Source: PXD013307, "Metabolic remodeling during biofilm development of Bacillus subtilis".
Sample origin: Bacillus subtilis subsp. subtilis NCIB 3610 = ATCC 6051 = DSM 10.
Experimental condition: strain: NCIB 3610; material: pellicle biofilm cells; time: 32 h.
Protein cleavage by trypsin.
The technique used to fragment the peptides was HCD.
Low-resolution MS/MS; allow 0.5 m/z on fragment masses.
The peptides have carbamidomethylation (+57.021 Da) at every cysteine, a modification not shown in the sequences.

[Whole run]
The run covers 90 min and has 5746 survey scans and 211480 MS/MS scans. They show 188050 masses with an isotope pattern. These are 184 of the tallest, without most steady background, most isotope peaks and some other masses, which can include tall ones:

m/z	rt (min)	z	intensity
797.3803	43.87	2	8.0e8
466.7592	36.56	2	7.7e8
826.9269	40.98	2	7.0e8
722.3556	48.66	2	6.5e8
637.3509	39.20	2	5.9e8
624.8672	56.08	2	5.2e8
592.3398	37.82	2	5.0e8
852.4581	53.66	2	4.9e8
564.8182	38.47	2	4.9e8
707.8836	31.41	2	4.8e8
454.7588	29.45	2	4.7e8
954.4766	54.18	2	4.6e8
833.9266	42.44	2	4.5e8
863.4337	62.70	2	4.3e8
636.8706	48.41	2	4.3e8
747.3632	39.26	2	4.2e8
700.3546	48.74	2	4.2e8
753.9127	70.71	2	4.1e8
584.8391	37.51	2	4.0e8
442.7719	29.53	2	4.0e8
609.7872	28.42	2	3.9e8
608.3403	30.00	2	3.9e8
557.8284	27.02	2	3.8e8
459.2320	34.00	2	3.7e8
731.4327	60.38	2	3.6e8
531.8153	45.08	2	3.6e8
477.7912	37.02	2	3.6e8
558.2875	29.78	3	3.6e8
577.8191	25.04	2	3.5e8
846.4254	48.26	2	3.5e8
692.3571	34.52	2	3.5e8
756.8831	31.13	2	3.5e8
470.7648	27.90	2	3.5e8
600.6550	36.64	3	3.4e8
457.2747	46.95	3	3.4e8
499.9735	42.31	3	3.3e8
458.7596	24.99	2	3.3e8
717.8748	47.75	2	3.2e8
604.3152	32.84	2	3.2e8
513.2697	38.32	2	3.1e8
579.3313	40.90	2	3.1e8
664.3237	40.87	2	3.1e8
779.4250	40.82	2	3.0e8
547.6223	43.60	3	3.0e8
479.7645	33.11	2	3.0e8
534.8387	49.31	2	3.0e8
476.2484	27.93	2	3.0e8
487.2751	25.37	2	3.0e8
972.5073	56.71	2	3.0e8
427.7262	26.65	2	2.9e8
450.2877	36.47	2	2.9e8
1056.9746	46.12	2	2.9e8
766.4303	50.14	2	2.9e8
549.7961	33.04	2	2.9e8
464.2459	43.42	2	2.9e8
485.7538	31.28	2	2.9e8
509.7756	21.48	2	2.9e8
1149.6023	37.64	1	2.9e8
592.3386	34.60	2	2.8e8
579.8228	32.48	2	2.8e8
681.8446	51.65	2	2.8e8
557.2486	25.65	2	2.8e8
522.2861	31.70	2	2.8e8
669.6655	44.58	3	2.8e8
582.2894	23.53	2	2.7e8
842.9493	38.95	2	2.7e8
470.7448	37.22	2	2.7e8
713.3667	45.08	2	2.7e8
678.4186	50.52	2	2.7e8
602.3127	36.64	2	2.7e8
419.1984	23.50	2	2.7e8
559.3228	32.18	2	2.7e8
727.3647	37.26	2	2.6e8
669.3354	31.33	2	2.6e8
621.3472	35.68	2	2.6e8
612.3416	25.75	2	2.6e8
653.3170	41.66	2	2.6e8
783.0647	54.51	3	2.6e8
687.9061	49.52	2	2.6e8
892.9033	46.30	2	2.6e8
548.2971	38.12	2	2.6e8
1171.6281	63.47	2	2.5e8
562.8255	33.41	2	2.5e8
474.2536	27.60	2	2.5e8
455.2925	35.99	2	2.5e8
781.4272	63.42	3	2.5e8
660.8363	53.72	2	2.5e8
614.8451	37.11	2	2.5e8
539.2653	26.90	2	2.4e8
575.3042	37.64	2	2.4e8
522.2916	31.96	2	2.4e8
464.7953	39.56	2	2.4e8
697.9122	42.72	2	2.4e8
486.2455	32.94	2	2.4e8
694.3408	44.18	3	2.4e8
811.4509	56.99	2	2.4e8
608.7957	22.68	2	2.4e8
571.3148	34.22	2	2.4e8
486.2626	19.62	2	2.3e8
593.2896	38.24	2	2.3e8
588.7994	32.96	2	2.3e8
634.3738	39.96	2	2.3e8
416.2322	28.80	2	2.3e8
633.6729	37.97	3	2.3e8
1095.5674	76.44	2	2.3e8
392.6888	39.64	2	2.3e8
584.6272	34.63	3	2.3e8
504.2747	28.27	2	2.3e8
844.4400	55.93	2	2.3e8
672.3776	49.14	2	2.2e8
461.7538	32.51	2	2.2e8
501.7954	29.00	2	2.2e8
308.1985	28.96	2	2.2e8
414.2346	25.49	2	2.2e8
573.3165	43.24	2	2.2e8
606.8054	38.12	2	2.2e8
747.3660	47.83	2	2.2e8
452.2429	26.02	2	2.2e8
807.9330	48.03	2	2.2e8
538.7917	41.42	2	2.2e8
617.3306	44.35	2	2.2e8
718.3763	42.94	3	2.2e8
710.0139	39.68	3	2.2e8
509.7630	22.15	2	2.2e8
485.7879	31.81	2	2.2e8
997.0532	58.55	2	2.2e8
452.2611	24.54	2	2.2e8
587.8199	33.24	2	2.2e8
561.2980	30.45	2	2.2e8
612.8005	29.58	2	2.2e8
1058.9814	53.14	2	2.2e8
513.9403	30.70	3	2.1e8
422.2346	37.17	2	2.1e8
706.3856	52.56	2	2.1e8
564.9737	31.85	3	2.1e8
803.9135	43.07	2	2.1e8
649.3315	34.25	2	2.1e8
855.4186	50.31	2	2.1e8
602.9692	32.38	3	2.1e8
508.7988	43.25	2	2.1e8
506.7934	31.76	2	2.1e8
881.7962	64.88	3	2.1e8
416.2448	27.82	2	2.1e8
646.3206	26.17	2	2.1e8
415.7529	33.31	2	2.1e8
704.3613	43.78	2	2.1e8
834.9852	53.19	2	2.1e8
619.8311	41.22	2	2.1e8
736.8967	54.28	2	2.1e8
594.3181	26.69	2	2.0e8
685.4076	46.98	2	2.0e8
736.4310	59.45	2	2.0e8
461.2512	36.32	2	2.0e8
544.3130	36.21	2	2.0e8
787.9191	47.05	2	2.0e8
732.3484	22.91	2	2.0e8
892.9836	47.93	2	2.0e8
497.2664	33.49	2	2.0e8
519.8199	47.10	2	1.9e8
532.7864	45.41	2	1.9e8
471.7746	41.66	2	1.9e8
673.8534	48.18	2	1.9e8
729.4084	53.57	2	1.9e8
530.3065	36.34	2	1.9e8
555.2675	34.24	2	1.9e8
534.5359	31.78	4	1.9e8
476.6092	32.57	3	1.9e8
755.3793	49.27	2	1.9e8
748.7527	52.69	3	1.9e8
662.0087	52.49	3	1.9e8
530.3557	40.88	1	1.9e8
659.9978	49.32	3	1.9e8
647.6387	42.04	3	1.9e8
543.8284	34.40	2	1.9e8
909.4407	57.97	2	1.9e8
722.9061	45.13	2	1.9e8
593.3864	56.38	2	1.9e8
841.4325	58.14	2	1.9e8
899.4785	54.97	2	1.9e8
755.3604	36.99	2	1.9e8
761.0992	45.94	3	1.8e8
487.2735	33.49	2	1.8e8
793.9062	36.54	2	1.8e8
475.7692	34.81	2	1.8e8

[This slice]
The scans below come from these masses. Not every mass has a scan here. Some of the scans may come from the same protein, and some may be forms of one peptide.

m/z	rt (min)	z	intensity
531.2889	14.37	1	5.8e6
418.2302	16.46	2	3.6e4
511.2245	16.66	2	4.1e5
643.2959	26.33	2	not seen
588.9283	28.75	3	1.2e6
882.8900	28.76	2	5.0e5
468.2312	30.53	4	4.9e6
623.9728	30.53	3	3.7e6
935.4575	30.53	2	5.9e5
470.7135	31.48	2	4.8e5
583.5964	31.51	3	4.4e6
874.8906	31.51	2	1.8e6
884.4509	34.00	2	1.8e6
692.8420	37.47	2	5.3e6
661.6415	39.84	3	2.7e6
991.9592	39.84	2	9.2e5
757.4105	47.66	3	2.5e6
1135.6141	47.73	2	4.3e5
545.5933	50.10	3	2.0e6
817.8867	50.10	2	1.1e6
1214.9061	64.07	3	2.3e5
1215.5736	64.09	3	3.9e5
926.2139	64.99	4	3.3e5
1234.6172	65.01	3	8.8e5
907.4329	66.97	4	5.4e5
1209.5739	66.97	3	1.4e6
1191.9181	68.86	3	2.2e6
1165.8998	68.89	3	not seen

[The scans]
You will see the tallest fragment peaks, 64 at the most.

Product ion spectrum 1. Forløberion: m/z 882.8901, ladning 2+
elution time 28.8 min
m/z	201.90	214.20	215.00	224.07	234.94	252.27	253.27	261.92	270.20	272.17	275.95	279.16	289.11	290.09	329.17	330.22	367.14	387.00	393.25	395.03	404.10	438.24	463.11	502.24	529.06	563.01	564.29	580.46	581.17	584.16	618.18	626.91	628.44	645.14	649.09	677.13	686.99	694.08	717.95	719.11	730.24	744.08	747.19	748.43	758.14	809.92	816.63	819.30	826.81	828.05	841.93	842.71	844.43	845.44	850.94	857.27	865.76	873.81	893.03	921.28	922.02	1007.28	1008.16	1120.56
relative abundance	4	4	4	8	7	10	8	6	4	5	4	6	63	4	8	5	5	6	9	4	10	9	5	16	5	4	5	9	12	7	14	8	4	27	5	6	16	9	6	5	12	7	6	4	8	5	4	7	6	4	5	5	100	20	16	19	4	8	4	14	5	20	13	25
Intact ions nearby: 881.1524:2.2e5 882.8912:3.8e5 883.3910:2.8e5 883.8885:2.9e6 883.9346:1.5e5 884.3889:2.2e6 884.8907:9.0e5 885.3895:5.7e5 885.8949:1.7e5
Annotated peaks: 289.11 y2 +NR; 404.10 y3 +D; 618.18 y5 +TI; 747.19 y6 +E; 844.43 y7 +P; 1007.28 y8 +Y; 1120.56 y9 +L; 686.99 y11++ +HD; 279.16 b2 +MM[+15.9949]; 393.25 b3 +N; 645.14 b5 +HD; 758.14 b6 +L; 921.28 b7 +Y; 387.00 y3-NH3; 502.24 a4; 730.24 a6 or y6-NH3; 845.44 y7 iso1; 1008.16 y8 iso1
Best hit: MM[+15.9949]NHDLYPETIDNR (confidence 60%); M[+15.9949]MNHDLYPETIDNR (confidence 35%)
The doubt is over which residue is modified.

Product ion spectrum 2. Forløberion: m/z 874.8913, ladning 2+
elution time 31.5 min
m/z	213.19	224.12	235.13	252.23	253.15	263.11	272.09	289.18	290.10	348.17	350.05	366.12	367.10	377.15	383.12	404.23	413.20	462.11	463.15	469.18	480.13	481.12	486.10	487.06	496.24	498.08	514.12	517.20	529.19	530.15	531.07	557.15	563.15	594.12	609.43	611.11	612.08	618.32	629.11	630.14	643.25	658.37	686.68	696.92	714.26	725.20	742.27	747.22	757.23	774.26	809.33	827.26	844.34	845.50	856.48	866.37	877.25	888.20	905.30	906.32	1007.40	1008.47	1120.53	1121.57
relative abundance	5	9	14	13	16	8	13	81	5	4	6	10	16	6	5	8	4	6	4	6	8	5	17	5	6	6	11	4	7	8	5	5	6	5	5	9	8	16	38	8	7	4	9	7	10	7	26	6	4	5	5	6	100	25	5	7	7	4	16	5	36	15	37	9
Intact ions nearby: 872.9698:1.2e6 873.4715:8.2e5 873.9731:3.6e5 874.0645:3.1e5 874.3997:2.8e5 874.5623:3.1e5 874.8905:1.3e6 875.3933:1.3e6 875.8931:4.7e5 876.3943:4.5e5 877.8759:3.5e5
Annotated peaks: 289.18 y2 +NR; 404.23 y3 +D; 517.20 y4 +I; 618.32 y5 +T; 747.22 y6 +E; 844.34 y7 +P; 1007.40 y8 +Y; 1120.53 y9 +L; 686.68 y11++ +HD; 809.33 y13++ +MN; 263.11 b2 +MM; 377.15 b3 +N; 514.12 b4 +H; 629.11 b5 +D; 742.27 b6 +L; 905.30 b7 +Y; 272.09 y2-NH3; 827.26 y7-NH3; 496.24 b4-H2O; 611.11 b5-H2O; 725.20 b6-NH3; 888.20 b7-NH3; 235.13 a2; 486.10 a4; 714.26 a6; 630.14 b5 iso1; 845.50 y7 iso1; 906.32 b7 iso1; 1008.47 y8 iso1; 1121.57 y9 iso1
Best hit: MMNHDLYPETIDNR (confidence 99%)

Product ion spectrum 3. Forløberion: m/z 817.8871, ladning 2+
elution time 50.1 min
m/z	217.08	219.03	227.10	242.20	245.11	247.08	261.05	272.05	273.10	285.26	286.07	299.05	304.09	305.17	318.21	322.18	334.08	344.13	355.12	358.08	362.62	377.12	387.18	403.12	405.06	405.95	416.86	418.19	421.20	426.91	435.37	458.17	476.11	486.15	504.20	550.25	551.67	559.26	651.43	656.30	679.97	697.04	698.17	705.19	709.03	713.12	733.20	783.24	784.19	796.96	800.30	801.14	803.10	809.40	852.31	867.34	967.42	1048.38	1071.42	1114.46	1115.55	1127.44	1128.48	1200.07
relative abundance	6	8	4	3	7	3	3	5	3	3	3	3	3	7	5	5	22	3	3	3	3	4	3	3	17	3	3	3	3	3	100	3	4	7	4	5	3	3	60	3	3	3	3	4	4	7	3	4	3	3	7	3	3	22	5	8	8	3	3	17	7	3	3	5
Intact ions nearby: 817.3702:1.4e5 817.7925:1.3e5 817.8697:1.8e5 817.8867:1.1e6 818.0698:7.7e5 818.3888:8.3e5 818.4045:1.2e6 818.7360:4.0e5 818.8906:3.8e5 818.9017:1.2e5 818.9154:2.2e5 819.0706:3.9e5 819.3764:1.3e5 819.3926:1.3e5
Annotated peaks: 322.18 y2 +FR; 550.25 y4 +DI; 651.43 y10++; 219.03 b2 +SM; 334.08 b3 +D; 405.06 b4 +A; 504.20 b5 +V; 304.09 y2-H2O; 305.17 y2-NH3; 418.19 y3-NH3; 967.42 y7-NH3; 1114.46 y8-NH3; 387.18 b4-H2O; 486.15 b5-H2O; 377.12 a4; 476.11 a5; 435.37 y3 or y6++; 405.95 b4 iso1; 1115.55 y8-NH3 iso1
Best hit: SMDAVFDRYDIFR (confidence 99%)

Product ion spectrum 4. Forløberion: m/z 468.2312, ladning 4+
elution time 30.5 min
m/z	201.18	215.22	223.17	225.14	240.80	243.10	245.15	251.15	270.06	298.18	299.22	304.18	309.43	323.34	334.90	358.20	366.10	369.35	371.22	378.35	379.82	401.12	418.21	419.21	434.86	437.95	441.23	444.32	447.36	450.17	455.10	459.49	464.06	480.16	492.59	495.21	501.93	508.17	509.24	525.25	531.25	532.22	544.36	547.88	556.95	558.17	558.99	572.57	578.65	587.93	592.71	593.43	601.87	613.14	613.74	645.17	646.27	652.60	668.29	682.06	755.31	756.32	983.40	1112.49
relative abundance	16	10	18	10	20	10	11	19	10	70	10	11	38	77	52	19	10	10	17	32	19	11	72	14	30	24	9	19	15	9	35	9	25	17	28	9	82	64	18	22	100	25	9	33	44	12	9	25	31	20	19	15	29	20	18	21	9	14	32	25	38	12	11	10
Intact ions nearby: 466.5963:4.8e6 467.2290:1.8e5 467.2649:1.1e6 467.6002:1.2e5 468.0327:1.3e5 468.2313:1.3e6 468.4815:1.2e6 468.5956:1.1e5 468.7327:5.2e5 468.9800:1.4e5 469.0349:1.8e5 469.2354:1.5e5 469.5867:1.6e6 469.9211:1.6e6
Annotated peaks: 304.18 y2 +ER; 418.21 y3 +N; 531.25 y4 +L; 668.29 y5 +H; 755.31 y6 +S; 378.35 y6++; 434.86 y7++ +I; 983.40 y8 +D; 1112.49 y9 +E; 556.95 y9++; 613.14 y10++ +I; 682.06 y11++ +H; 455.10 y11+++; 578.65 y14+++ +CPI; 298.18 b2 +HC; 508.17 b4 +PI; 645.17 b5 +H; 323.34 b5++; 379.82 b6++ +I; 444.32 b7++ +E; 501.93 b8++ +D; 601.87 b10++ +IS; 401.12 y3-NH3; 592.71 b10-H2O++; 270.06 a2; 480.16 a4; 334.90 b8+++ or y5++; 419.21 y3 iso1; 509.24 b4 iso1; 532.22 y4 iso1; 646.27 b5 iso1; 756.32 y6 iso1
Best hit: HCPIHIEDISHLNER (confidence 99%)

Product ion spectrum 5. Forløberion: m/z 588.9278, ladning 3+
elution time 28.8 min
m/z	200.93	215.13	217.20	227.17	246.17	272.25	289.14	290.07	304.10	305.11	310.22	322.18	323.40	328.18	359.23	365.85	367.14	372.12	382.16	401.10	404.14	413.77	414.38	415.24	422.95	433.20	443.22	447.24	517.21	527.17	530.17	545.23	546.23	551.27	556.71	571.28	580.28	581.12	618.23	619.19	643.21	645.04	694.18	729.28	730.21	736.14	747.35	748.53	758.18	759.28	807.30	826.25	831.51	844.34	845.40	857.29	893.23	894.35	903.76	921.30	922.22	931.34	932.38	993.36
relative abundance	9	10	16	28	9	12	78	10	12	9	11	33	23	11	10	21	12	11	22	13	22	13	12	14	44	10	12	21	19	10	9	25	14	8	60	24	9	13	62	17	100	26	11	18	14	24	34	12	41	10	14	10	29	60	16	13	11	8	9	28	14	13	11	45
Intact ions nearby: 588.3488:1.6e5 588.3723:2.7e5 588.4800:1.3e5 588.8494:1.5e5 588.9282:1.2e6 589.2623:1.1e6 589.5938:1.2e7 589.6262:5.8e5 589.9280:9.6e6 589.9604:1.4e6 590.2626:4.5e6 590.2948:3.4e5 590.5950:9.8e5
Compared with scan 2, the neutral mass is about 15.99 Da heavier. The peaks in common include scan 2's y2, y3, y4, y5, y6 and y7. Shifted by that mass: scan 2's b4 to 530.17, b6 to 758.18, b7 to 921.30.
Annotated peaks: 289.14 y2 +NR; 404.14 y3 +D; 517.21 y4 +I; 618.23 y5 +T; 747.35 y6 +E; 844.34 y7 +P; 422.95 y7++; 530.17 b4; 758.18 b6 +DL; 921.30 b7 +Y; 729.28 y6-H2O; 619.19 y5 iso1; 748.53 y6 iso1; 759.28 b6 iso1; 845.40 y7 iso1; 922.22 b7 iso1
Best hit: M[+15.9949]MNHDLYPETIDNR (confidence 55%); MM[+15.9949]NHDLYPETIDNR (confidence 40%)
The doubt is over which residue is modified.

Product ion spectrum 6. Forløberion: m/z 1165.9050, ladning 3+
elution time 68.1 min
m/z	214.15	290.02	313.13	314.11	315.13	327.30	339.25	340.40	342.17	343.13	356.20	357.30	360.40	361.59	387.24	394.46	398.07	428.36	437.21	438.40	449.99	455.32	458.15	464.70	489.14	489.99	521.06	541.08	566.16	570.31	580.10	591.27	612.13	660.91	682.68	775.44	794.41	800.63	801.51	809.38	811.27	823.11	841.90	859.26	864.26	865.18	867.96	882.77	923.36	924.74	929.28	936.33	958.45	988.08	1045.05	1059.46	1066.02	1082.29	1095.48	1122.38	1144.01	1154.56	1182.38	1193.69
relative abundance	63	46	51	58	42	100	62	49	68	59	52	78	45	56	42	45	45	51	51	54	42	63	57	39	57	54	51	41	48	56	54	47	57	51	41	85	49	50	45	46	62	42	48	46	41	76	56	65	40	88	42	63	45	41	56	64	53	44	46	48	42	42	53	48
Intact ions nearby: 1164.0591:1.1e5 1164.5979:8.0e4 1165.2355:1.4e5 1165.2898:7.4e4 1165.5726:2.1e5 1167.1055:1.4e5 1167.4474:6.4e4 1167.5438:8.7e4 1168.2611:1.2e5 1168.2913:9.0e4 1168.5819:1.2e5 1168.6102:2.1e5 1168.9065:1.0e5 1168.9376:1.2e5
Annotated peaks: no ion series assigned
Best hit: unassigned

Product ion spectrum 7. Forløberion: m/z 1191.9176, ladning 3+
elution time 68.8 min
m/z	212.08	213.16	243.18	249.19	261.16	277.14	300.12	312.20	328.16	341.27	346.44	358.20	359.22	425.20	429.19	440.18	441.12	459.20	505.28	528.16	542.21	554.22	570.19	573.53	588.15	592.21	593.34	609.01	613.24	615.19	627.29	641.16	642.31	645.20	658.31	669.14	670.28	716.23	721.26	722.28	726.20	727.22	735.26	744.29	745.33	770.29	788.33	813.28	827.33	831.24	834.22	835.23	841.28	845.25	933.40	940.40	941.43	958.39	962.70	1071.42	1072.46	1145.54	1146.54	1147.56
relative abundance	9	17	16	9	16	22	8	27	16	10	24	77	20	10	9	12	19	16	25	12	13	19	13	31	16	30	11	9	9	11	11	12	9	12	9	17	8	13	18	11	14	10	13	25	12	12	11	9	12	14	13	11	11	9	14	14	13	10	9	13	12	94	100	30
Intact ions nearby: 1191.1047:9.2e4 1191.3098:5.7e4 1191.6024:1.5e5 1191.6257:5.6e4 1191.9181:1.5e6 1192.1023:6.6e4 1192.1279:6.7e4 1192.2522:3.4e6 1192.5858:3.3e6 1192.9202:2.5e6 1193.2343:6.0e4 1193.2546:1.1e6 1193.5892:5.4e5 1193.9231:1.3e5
Annotated peaks: 261.16 y2 +NK; 358.20 y3 +P; 505.28 y4 +F; 592.21 y5 +S; 721.26 y6 +E; 933.40 y8 +VL; 1145.54 y10 +PD; 573.53 y10++; 609.01 y11++ +A; 459.20 b4; 588.15 b5 +E; 645.20 b6 +G; 744.29 b7 +V; 845.25 b8 +T; 958.39 b9 +L; 441.12 b4-H2O; 570.19 b5-H2O; 827.33 b8-H2O; 940.40 b9-H2O; 359.22 y3 iso1; 593.34 y5 iso1; 722.28 y6 iso1; 745.33 b7 iso1
Best hit: ESELEGVTLLGNQGTNYLFEYAPDVLESFPNK (confidence 99%)

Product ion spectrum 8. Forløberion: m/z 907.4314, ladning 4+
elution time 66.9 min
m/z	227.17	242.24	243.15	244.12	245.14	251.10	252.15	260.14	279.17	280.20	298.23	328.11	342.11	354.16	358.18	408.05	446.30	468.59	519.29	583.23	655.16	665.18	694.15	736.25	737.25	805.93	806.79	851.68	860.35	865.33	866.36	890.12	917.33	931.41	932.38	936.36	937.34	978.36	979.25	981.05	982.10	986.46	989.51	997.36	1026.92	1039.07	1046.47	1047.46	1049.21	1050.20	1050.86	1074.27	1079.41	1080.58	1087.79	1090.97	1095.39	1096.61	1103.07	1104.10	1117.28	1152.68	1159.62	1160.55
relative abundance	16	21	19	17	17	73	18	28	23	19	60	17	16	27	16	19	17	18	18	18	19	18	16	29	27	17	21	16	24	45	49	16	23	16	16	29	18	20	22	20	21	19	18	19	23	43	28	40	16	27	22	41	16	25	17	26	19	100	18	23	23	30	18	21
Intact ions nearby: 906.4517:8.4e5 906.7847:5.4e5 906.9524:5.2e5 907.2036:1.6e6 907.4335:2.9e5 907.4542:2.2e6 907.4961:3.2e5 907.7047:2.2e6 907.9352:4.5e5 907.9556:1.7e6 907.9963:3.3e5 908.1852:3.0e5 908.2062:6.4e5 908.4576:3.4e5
Annotated peaks: 519.29 y4; 260.14 y4++; 997.36 y8; 1103.07 y18++; 1159.62 y19++ +L; 805.93 y20+++ +P; 860.35 y21+++ +Y; 354.16 b3 +PQQ; 1117.28 b19++; 936.36 b8 or y23+++
Best hit: PQQPEIQDIYPLSFMQEGMLFHSLYDEQSR (confidence 90%)

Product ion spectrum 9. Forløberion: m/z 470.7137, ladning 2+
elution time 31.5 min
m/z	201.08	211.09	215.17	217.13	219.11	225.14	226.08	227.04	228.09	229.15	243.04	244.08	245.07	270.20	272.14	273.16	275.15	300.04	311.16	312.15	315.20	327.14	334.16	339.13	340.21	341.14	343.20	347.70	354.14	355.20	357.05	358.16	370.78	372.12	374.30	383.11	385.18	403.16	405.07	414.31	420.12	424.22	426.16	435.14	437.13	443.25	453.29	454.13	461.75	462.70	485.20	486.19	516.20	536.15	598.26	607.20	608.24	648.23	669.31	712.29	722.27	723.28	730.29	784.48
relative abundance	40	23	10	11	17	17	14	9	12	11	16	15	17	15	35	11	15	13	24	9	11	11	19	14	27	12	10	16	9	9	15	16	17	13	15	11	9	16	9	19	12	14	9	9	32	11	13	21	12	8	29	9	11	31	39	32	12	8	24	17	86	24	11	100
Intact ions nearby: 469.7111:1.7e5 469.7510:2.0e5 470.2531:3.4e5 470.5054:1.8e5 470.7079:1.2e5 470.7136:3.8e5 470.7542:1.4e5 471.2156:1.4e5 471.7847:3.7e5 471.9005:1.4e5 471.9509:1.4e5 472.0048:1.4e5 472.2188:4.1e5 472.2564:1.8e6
Against scan 3, the neutral mass is about 694.35 Da lighter. The peaks in common include that scan's b2, b3 and b4.
Annotated peaks: 437.13 y3 +FDR; 536.15 y4 +V; 607.20 y5 +A; 722.27 y6 +D; 219.11 b2 +SM; 334.16 b3 +D; 405.07 b4 +A; 201.08 b2-H2O; 461.75 p-H2O++; 608.24 y5 iso1; 723.28 y6 iso1
Best hit: SMDAVFDR (confidence 98%)

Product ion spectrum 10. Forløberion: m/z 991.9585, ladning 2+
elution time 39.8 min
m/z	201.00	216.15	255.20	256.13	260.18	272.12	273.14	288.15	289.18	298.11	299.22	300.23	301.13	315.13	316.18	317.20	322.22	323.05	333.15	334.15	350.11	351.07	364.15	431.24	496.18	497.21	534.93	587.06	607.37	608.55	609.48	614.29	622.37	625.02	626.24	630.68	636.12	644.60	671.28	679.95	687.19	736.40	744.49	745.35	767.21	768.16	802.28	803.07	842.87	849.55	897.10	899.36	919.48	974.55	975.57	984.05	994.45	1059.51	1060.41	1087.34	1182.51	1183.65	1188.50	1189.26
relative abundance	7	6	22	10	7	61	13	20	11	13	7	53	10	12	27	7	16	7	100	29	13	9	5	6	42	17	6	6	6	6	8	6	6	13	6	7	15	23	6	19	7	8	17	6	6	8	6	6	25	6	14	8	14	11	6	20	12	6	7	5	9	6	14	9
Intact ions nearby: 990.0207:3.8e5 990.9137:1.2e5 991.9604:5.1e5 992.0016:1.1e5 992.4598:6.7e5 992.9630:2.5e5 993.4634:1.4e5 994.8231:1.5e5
Annotated peaks: 333.15 y2 +WK; 496.18 y3 +Y; 625.02 y4 +E; 767.21 y6 +AA; 300.23 b2 +WL; 431.24 b3 +M; 687.19 b5 +QQ; 802.28 b6 +D; 1087.34 b8 +RE; 679.95 b11++ +EAA; 744.49 b12++ +E; 315.13 y2-H2O; 316.18 y2-NH3; 607.37 y4-H2O; 272.12 a2; 1059.51 a8; 1188.50 a9; 497.21 y3 iso1
Best hit: WLMQQDREEAAEYWK (confidence 99%)

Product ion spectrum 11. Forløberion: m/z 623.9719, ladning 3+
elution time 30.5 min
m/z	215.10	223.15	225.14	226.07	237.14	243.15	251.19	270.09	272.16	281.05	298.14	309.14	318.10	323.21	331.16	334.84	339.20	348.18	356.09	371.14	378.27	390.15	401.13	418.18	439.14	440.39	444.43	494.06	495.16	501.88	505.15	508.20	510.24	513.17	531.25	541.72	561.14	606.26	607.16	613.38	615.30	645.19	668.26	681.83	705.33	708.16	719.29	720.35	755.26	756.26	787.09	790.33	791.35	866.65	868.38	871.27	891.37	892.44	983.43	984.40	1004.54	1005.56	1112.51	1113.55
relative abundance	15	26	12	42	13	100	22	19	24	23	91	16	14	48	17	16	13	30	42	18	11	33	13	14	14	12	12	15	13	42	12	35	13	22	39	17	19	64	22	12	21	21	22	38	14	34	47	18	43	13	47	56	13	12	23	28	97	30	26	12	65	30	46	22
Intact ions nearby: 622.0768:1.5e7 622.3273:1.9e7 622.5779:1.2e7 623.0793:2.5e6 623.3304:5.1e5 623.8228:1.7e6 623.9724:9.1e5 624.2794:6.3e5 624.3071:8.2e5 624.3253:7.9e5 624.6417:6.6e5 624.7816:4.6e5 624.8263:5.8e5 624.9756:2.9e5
Same neutral mass as scan 4, in a different charge state and at about the same time. The peaks in common include that scan's y4, y5, y6, y6++, y8, y9, y10++ and y11++.
Annotated peaks: 418.18 y3 +NER; 531.25 y4 +L; 668.26 y5 +H; 755.26 y6 +S; 378.27 y6++; 868.38 y7 +I; 983.43 y8 +D; 1112.51 y9 +E; 613.38 y10++ +I; 681.83 y11++ +H; 787.09 y13++ +PI; 298.14 b2 +HC; 508.20 b4 +PI; 645.19 b5 +H; 323.21 b5++; 444.43 b7++ +IE; 501.88 b8++ +D; 401.13 y3-NH3; 270.09 a2; 334.84 y5++ or b8+++; 756.26 y6 iso1; 984.40 y8 iso1; 1113.55 y9 iso1
Best hit: HCPIHIEDISHLNER (confidence 99%)

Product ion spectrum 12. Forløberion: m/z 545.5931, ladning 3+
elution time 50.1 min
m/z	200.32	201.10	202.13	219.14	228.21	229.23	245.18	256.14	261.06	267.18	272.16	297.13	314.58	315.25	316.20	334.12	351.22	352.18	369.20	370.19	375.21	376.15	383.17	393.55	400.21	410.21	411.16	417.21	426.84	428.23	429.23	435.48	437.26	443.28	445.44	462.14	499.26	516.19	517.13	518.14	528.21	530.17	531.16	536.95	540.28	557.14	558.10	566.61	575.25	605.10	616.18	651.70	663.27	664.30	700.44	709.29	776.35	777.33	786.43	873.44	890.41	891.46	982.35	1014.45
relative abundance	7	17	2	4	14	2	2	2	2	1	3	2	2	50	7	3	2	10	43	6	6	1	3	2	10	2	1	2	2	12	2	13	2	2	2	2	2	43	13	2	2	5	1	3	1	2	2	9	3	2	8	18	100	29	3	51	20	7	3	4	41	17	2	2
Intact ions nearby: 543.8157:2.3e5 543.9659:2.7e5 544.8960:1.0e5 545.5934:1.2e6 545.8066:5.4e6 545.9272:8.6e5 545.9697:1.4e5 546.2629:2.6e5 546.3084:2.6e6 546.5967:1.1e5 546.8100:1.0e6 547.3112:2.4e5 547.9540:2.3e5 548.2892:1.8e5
The same neutral mass as scan 3, at another charge and at about the same time. Shared peaks include scan 3's b2, b3 and y10++.
Annotated peaks: 566.61 y8++; 616.18 y9++ +V; 651.70 y10++ +A; 709.29 y11++ +D; 219.14 b2 +SM; 334.12 b3 +D; 201.10 b2-H2O; 435.48 y6++ or y3
Best hit: SMDAVFDRYDIFR (confidence 95%)

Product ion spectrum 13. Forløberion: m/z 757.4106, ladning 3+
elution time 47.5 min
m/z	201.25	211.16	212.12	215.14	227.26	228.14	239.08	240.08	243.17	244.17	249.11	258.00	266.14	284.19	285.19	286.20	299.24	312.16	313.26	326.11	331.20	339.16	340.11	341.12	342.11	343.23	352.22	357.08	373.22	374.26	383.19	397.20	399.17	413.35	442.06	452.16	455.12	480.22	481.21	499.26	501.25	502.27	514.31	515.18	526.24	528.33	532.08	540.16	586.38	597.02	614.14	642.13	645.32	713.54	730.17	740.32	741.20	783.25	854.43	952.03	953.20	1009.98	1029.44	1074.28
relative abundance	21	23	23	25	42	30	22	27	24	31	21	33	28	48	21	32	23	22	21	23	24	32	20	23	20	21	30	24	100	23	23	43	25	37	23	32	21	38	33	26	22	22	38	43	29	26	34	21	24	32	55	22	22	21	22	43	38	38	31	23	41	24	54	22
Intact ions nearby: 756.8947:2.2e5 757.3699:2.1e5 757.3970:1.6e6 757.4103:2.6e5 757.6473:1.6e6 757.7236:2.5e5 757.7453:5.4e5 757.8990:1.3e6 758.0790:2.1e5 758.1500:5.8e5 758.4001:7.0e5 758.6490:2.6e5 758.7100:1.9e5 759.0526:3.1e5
Annotated peaks: 258.00 b2 +RT; 501.25 b4 +DQ; 614.14 b5 +I; 413.35 b7++ +PN; 240.08 b2-H2O; 373.22 y3 or b3
Best hit: RTDQIPNGTLQQITFAIPEK (confidence 90%)

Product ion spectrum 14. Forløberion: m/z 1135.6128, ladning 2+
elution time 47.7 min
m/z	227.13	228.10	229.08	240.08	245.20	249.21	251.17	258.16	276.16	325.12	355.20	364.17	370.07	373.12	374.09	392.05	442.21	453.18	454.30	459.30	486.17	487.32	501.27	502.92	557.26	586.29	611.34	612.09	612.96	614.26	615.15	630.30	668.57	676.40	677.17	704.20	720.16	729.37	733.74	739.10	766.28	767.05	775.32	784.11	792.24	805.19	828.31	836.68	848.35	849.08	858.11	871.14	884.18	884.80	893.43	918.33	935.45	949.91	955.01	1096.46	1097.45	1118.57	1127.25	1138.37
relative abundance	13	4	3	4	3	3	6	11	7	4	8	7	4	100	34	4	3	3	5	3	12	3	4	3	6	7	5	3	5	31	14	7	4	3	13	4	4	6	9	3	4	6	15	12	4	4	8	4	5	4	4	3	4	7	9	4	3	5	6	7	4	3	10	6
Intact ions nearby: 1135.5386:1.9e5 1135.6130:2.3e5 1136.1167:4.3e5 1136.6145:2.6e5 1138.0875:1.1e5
The same neutral mass as scan 13, in a different charge state and at about the same time. Recurring here: scan 13's b2, b4 and b5.
Annotated peaks: 276.16 y2 +EK; 486.17 y4 +IP; 557.26 y5 +A; 704.20 y6 +F; 918.33 y8 +IT; 258.16 b2 +RT; 501.27 b4 +DQ; 614.26 b5 +I; 1096.46 b10; 784.11 b14++; 893.43 b16++ +FA; 240.08 b2-H2O; 586.29 a5; 355.20 b3-H2O or y3-H2O; 373.12 y3 or b3; 487.32 y4 iso1; 615.15 b5 iso1; 1097.45 b10 iso1
Best hit: RTDQIPNGTLQQITFAIPEK (confidence 99%)

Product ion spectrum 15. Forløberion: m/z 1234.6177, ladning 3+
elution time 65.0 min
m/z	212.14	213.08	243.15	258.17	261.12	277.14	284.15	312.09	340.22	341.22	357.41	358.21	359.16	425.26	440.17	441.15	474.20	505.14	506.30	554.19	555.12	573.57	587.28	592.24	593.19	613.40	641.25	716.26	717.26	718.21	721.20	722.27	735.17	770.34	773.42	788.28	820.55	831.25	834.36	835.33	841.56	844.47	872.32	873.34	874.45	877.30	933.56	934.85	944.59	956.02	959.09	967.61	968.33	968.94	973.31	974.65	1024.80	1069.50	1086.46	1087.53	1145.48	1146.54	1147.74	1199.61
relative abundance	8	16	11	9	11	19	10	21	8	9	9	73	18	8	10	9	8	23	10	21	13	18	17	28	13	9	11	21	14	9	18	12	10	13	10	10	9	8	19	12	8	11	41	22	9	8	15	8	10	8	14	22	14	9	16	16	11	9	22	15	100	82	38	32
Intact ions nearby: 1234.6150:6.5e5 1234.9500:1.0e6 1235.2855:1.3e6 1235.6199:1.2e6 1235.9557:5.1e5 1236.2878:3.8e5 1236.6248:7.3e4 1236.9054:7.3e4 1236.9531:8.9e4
Against scan 7, this peptide measures about 128.10 Da heavier. The peaks in common include scan 7's y2, y3, y4, y5, y6, y8 and y10. Moved by the same mass: scan 7's b4 to 587.28 (b5 here), b5 to 716.26 (b6 here), b6 to 773.42 (b7 here), b7 to 872.32 (b8 here), b8 to 973.31 (b9 here).
Annotated peaks: 261.12 y2 +NK; 358.21 y3 +P; 505.14 y4 +F; 592.24 y5 +S; 721.20 y6 +E; 834.36 y7 +L; 933.56 y8 +V; 1145.48 y10 +PD; 258.17 b2 +KE; 474.20 b4 +SE; 587.28 b5 +L; 716.26 b6 +E; 773.42 b7 +G; 872.32 b8 +V; 973.31 b9 +T; 1086.46 b10 +L; 1199.61 b11 +L; 967.61 b18++; 1069.50 b10-NH3; 359.16 y3 iso1; 506.30 y4 iso1; 593.19 y5 iso1; 835.33 y7 iso1; 873.34 b8 iso1; 1087.53 b10 iso1; 1146.54 y10 iso1
Best hit: KESELEGVTLLGNQGTNYLFEYAPDVLESFPNK (confidence 99%)

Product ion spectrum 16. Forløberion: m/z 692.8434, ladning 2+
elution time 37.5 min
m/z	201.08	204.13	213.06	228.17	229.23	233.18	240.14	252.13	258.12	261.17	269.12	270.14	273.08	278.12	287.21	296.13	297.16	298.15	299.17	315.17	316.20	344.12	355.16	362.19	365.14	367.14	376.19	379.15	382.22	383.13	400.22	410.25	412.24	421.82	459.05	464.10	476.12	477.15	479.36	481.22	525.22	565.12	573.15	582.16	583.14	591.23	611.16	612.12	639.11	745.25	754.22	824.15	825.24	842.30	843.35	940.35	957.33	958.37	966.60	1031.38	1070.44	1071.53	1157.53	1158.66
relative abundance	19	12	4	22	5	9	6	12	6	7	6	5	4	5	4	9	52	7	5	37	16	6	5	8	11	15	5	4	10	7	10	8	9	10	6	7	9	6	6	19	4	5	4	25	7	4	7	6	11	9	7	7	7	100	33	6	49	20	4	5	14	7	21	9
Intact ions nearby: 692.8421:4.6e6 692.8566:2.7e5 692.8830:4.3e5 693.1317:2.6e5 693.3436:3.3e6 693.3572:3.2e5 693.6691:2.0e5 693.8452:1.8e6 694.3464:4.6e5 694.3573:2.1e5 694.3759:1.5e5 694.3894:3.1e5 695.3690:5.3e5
Annotated peaks: 204.13 y2 +GK; 367.14 y3 +Y; 481.22 y4 +N; 582.16 y5 +T; 745.25 y6 +Y; 842.30 y7 +P; 421.82 y7++; 957.33 y8 +D; 479.36 y8++; 1070.44 y9 +I; 1157.53 y10 +S; 228.17 b3 +GGI; 315.17 b4 +S; 464.10 y4-NH3; 565.12 y5-NH3; 825.24 y7-NH3; 940.35 y8-NH3; 297.16 b4-H2O; 410.25 b5-H2O; 525.22 b6-H2O; 287.21 a4; 400.22 a5; 583.14 y5 iso1; 843.35 y7 iso1; 958.37 y8 iso1; 1071.53 y9 iso1; 1158.66 y10 iso1
Best hit: GGISIDPYTNYGK (confidence 99%)

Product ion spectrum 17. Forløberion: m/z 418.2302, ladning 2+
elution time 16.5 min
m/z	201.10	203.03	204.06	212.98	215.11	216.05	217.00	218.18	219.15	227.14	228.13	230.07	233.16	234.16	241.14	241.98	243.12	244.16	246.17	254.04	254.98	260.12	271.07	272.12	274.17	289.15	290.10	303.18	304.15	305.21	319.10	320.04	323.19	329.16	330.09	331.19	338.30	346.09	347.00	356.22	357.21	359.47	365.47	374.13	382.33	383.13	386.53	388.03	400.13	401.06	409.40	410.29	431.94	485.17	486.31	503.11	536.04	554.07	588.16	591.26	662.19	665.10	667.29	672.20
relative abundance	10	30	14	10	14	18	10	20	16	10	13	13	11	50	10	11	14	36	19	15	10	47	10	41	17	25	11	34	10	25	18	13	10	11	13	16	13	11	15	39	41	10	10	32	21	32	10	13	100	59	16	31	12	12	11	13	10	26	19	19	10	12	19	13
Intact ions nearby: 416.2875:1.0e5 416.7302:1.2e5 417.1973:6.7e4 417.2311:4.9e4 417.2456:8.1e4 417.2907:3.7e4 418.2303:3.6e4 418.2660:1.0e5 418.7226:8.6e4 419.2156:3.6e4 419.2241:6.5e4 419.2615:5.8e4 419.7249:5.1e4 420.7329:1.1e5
Annotated peaks: 303.18 y5++; 230.07 b3 +ATG; 503.11 b5 +LC; 485.17 b5-H2O
Best hit: ATGLCKGK with an M+1 precursor (confidence 30%)

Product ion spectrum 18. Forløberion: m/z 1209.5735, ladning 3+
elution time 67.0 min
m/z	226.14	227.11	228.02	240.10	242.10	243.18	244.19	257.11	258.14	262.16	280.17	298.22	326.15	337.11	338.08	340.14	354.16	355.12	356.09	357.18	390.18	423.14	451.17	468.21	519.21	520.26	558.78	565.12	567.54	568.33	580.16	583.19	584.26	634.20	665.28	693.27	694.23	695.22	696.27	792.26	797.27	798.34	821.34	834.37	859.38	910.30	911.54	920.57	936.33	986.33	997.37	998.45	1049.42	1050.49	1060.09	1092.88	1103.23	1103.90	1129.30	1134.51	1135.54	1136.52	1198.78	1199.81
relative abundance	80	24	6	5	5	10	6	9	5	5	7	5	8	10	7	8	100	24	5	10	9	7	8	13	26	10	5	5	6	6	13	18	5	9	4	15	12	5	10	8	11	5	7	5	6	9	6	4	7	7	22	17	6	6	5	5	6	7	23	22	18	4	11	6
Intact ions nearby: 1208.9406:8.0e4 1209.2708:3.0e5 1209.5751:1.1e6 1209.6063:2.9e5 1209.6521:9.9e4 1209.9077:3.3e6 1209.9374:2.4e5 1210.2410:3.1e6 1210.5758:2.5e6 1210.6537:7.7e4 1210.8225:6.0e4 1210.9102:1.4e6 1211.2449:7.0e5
Same neutral mass as scan 8, in a different charge state and at about the same time. Recurring here: that scan's b3, y4 and y8.
Annotated peaks: 262.16 y2 +SR; 390.18 y3 +Q; 519.21 y4 +E; 634.20 y5 +D; 797.27 y6 +Y; 910.30 y7 +L; 997.37 y8 +S; 1134.51 y9 +H; 920.57 y15++; 226.14 b2 +PQ; 354.16 b3 +Q; 451.17 b4 +P; 580.16 b5 +E; 693.27 b6 +I; 821.34 b7 +Q; 936.33 b8 +D; 1049.42 b9 +I; 337.11 b3-NH3; 326.15 a3; 423.14 a4; 665.28 a6; 355.12 b3 iso1; 520.26 y4 iso1; 798.34 y6 iso1; 998.45 y8 iso1; 1135.54 y9 iso1
Best hit: PQQPEIQDIYPLSFMQEGMLFHSLYDEQSR (confidence 99%)

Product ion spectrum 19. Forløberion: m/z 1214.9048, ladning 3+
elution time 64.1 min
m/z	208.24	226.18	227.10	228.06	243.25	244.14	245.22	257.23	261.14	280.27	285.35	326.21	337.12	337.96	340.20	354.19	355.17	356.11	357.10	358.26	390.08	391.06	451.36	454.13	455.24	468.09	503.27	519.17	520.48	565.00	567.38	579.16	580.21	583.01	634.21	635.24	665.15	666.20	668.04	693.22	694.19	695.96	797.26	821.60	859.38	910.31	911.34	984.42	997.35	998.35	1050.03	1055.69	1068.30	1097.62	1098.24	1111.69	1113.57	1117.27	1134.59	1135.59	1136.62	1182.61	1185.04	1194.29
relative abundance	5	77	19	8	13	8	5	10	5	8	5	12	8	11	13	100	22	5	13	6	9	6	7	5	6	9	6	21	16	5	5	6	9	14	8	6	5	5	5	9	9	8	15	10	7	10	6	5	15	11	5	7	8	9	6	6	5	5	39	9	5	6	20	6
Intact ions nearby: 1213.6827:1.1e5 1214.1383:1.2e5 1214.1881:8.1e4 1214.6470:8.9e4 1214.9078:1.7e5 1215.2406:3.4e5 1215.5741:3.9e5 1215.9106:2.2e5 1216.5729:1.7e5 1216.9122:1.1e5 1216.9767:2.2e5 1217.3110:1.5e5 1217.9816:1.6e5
Against scan 18, this peptide measures about 15.99 Da heavier. Shared peaks include scan 18's b6, y3, y4, y5, y6, y7, y8 and y9.
Annotated peaks: 390.08 y3 +QSR; 519.17 y4 +E; 634.21 y5 +D; 797.26 y6 +Y; 910.31 y7 +L; 997.35 y8 +S; 1134.59 y9 +H; 226.18 b2 +PQ; 354.19 b3 +Q; 580.21 b5 +PE; 693.22 b6 +I; 337.12 b3-NH3; 326.21 a3; 355.17 b3 iso1; 911.34 y7 iso1; 998.35 y8 iso1; 1135.59 y9 iso1
Best hit: PQQPEIQDIYPLSFMQEGM[+15.9949]LFHSLYDEQSR (confidence 50%); PQQPEIQDIYPLSFM[+15.9949]QEGMLFHSLYDEQSR (confidence 35%)
The doubt is over which residue is modified.

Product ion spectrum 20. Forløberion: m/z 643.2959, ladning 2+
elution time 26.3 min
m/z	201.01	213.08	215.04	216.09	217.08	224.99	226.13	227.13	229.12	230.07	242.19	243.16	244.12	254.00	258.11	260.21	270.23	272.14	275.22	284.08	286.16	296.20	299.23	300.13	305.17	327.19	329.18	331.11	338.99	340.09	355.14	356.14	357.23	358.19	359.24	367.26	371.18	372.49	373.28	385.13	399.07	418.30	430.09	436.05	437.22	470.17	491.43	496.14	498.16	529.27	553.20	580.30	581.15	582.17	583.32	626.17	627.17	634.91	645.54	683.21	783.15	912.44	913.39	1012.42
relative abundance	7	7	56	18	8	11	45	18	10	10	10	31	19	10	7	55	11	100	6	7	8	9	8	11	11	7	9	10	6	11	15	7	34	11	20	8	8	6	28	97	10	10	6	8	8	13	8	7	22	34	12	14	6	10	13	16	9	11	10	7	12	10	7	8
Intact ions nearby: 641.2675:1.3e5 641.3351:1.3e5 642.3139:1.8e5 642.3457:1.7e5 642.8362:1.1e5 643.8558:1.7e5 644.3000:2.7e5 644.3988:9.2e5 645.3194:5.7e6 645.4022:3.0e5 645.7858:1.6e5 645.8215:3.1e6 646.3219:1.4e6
Annotated peaks: no ion series assigned
Best hit: unidentified

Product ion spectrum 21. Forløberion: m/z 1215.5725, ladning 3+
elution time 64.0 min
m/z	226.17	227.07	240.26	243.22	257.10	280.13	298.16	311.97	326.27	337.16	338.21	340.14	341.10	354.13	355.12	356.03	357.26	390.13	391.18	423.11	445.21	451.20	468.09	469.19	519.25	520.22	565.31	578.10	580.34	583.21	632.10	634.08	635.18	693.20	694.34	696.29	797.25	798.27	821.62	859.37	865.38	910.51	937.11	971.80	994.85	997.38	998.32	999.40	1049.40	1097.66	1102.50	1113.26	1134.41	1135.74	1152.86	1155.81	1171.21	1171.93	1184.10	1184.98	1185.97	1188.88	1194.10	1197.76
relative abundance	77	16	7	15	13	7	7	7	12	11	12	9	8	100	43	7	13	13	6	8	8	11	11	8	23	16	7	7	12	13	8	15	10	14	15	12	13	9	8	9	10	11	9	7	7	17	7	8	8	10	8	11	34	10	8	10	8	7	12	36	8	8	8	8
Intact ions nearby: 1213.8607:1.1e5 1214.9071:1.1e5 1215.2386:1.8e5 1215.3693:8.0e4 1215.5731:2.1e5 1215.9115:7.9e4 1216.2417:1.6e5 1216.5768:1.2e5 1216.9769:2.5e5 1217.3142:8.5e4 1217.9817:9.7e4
Annotated peaks: 390.13 y3 +QSR; 519.25 y4 +E; 634.08 y5 +D; 797.25 y6 +Y; 910.51 y7 +L; 997.38 y8 +S; 1134.41 y9 +H; 865.38 y21+++; 226.17 b2 +PQ; 354.13 b3 +Q; 451.20 b4 +P; 580.34 b5 +E; 693.20 b6 +I; 1049.40 b9 +QDI; 337.16 b3-NH3; 423.11 a4; 998.32 y8 iso1
Best hit: PQQPEIQDIYPLSFMQEGM[+15.9949]LFHSLYDEQSR with an M+2 precursor (confidence 50%); PQQPEIQDIYPLSFM[+15.9949]QEGMLFHSLYDEQSR with an M+2 precursor (confidence 35%)
The doubt is over which residue is modified.

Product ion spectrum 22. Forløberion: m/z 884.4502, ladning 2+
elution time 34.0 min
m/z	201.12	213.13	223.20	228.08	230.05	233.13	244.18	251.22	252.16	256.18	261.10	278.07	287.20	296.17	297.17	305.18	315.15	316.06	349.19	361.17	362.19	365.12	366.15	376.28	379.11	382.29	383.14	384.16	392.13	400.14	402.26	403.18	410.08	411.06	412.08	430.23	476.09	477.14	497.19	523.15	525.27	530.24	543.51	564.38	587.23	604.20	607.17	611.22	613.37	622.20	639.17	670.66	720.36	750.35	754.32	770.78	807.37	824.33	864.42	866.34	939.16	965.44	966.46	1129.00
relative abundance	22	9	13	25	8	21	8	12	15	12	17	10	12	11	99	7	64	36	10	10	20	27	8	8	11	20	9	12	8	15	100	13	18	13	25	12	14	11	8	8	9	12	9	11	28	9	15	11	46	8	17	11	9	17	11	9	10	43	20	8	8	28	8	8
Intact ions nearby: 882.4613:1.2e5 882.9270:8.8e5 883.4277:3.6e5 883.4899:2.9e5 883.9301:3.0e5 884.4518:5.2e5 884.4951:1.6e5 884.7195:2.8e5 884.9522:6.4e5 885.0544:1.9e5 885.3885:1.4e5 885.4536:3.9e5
Relative to scan 16, the neutral mass is about 383.21 Da heavier. The peaks in common include scan 16's b3 and b4. Moved by the same mass, divided by the ion's charge: scan 16's y2 to 587.23 (y6 here), y3 to 750.35 (y7 here), y4 to 864.42 (y8 here), y5 to 965.44 (y9 here), y7++ to 613.37 (y11++ here).
Annotated peaks: 305.18 y3 +GTK; 402.26 y4 +P; 530.24 y5 +K; 587.23 y6 +G; 750.35 y7 +Y; 864.42 y8 +N; 965.44 y9 +T; 613.37 y11++ +PY; 228.08 b3 +GGI; 315.15 b4 +S; 384.16 y4-H2O; 297.17 b4-H2O; 525.27 b6-H2O; 622.20 b7-H2O; 400.14 a5; 287.20 a4 or y3-H2O; 403.18 y4 iso1; 966.46 y9 iso1
Best hit: GGISIDPYTNYGKPGTK (confidence 99%)

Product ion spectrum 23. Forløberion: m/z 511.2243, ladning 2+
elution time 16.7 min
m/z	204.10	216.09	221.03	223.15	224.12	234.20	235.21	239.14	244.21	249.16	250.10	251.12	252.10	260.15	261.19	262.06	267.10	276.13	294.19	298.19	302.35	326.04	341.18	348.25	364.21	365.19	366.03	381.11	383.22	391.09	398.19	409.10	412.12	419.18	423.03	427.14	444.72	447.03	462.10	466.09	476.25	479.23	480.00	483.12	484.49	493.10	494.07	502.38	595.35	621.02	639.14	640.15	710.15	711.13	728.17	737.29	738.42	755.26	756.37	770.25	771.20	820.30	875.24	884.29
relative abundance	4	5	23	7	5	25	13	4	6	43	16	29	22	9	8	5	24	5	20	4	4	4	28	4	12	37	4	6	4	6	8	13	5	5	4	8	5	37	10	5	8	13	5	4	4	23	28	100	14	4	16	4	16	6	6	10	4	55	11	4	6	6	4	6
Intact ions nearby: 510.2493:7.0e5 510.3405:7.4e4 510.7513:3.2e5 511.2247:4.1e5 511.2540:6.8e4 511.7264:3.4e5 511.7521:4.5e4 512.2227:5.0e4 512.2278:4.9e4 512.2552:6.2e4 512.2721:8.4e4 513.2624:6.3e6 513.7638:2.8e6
Annotated peaks: 294.19 y2 +FK; 365.19 y3 +A; 595.35 y5 +TE; 298.19 y5++; 755.26 y6 +C; 447.03 y7++ +H; 267.10 b2 +EH; 427.14 b3 +C; 728.17 b6 +TEA; 875.24 b7 +F; 276.13 y2-H2O; 348.25 y3-NH3; 476.25 y4-H2O; 737.29 y6-H2O; 249.16 b2-H2O; 409.10 b3-H2O; 639.14 b5-H2O; 710.15 b6-H2O; 239.14 a2; 502.38 p-H2O++; 366.03 y3 iso1; 640.15 b5-H2O iso1; 711.13 b6-H2O iso1; 738.42 y6-H2O iso1; 756.37 y6 iso1
Best hit: EHCTEAFK (confidence 99%)

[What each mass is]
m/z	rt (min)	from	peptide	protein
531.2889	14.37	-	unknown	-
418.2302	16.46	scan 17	ATGLCKGK with an M+1 precursor (only a guess)	-
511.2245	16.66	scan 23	EHCTEAFK	ppsC
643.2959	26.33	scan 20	unknown	-
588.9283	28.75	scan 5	M[+15.9949]MNHDLYPETIDNR (site uncertain)	queF
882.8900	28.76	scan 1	MM[+15.9949]NHDLYPETIDNR (site uncertain)	queF
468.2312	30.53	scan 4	HCPIHIEDISHLNER	ppsC
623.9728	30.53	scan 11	HCPIHIEDISHLNER	ppsC
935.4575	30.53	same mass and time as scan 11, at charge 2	HCPIHIEDISHLNER	ppsC
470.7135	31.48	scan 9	SMDAVFDR	ppsC
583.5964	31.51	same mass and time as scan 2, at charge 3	MMNHDLYPETIDNR	queF
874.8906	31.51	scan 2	MMNHDLYPETIDNR	queF
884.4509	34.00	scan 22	GGISIDPYTNYGKPGTK	queF
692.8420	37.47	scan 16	GGISIDPYTNYGK	queF
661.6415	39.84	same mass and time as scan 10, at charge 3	WLMQQDREEAAEYWK	ppsC
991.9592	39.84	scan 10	WLMQQDREEAAEYWK	ppsC
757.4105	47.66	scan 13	RTDQIPNGTLQQITFAIPEK	ppsC
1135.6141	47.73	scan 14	RTDQIPNGTLQQITFAIPEK	ppsC
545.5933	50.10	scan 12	SMDAVFDRYDIFR	ppsC
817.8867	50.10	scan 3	SMDAVFDRYDIFR	ppsC
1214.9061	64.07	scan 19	PQQPEIQDIYPLSFMQEGM[+15.9949]LFHSLYDEQSR (site uncertain)	ppsC
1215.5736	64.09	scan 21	PQQPEIQDIYPLSFMQEGM[+15.9949]LFHSLYDEQSR with an M+2 precursor (site uncertain)	ppsC
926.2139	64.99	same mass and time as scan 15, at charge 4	KESELEGVTLLGNQGTNYLFEYAPDVLESFPNK	queF
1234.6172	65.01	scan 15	KESELEGVTLLGNQGTNYLFEYAPDVLESFPNK	queF
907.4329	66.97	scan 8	PQQPEIQDIYPLSFMQEGMLFHSLYDEQSR	ppsC
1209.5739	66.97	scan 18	PQQPEIQDIYPLSFMQEGMLFHSLYDEQSR	ppsC
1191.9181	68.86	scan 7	ESELEGVTLLGNQGTNYLFEYAPDVLESFPNK	queF
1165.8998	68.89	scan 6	unknown	-

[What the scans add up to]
- Scans 1, 2, 5, 7, 15, 16 and 22: 5 peptides of NADPH-dependent 7-cyano-7-deazaguanine reductase (queF, O31678). These scans cover residues 5-37, 127-143 and 152-165 of its 165 residues.
- Scans 3, 4, 8, 9, 10, 11, 12, 13, 14, 18, 19, 21 and 23: 7 peptides of Plipastatin synthase subunit C (ppsC, P39847). These scans cover residues 2-31, 53-65, 85-99, 102-109, 187-201 and 216-235 of its 2555 residues.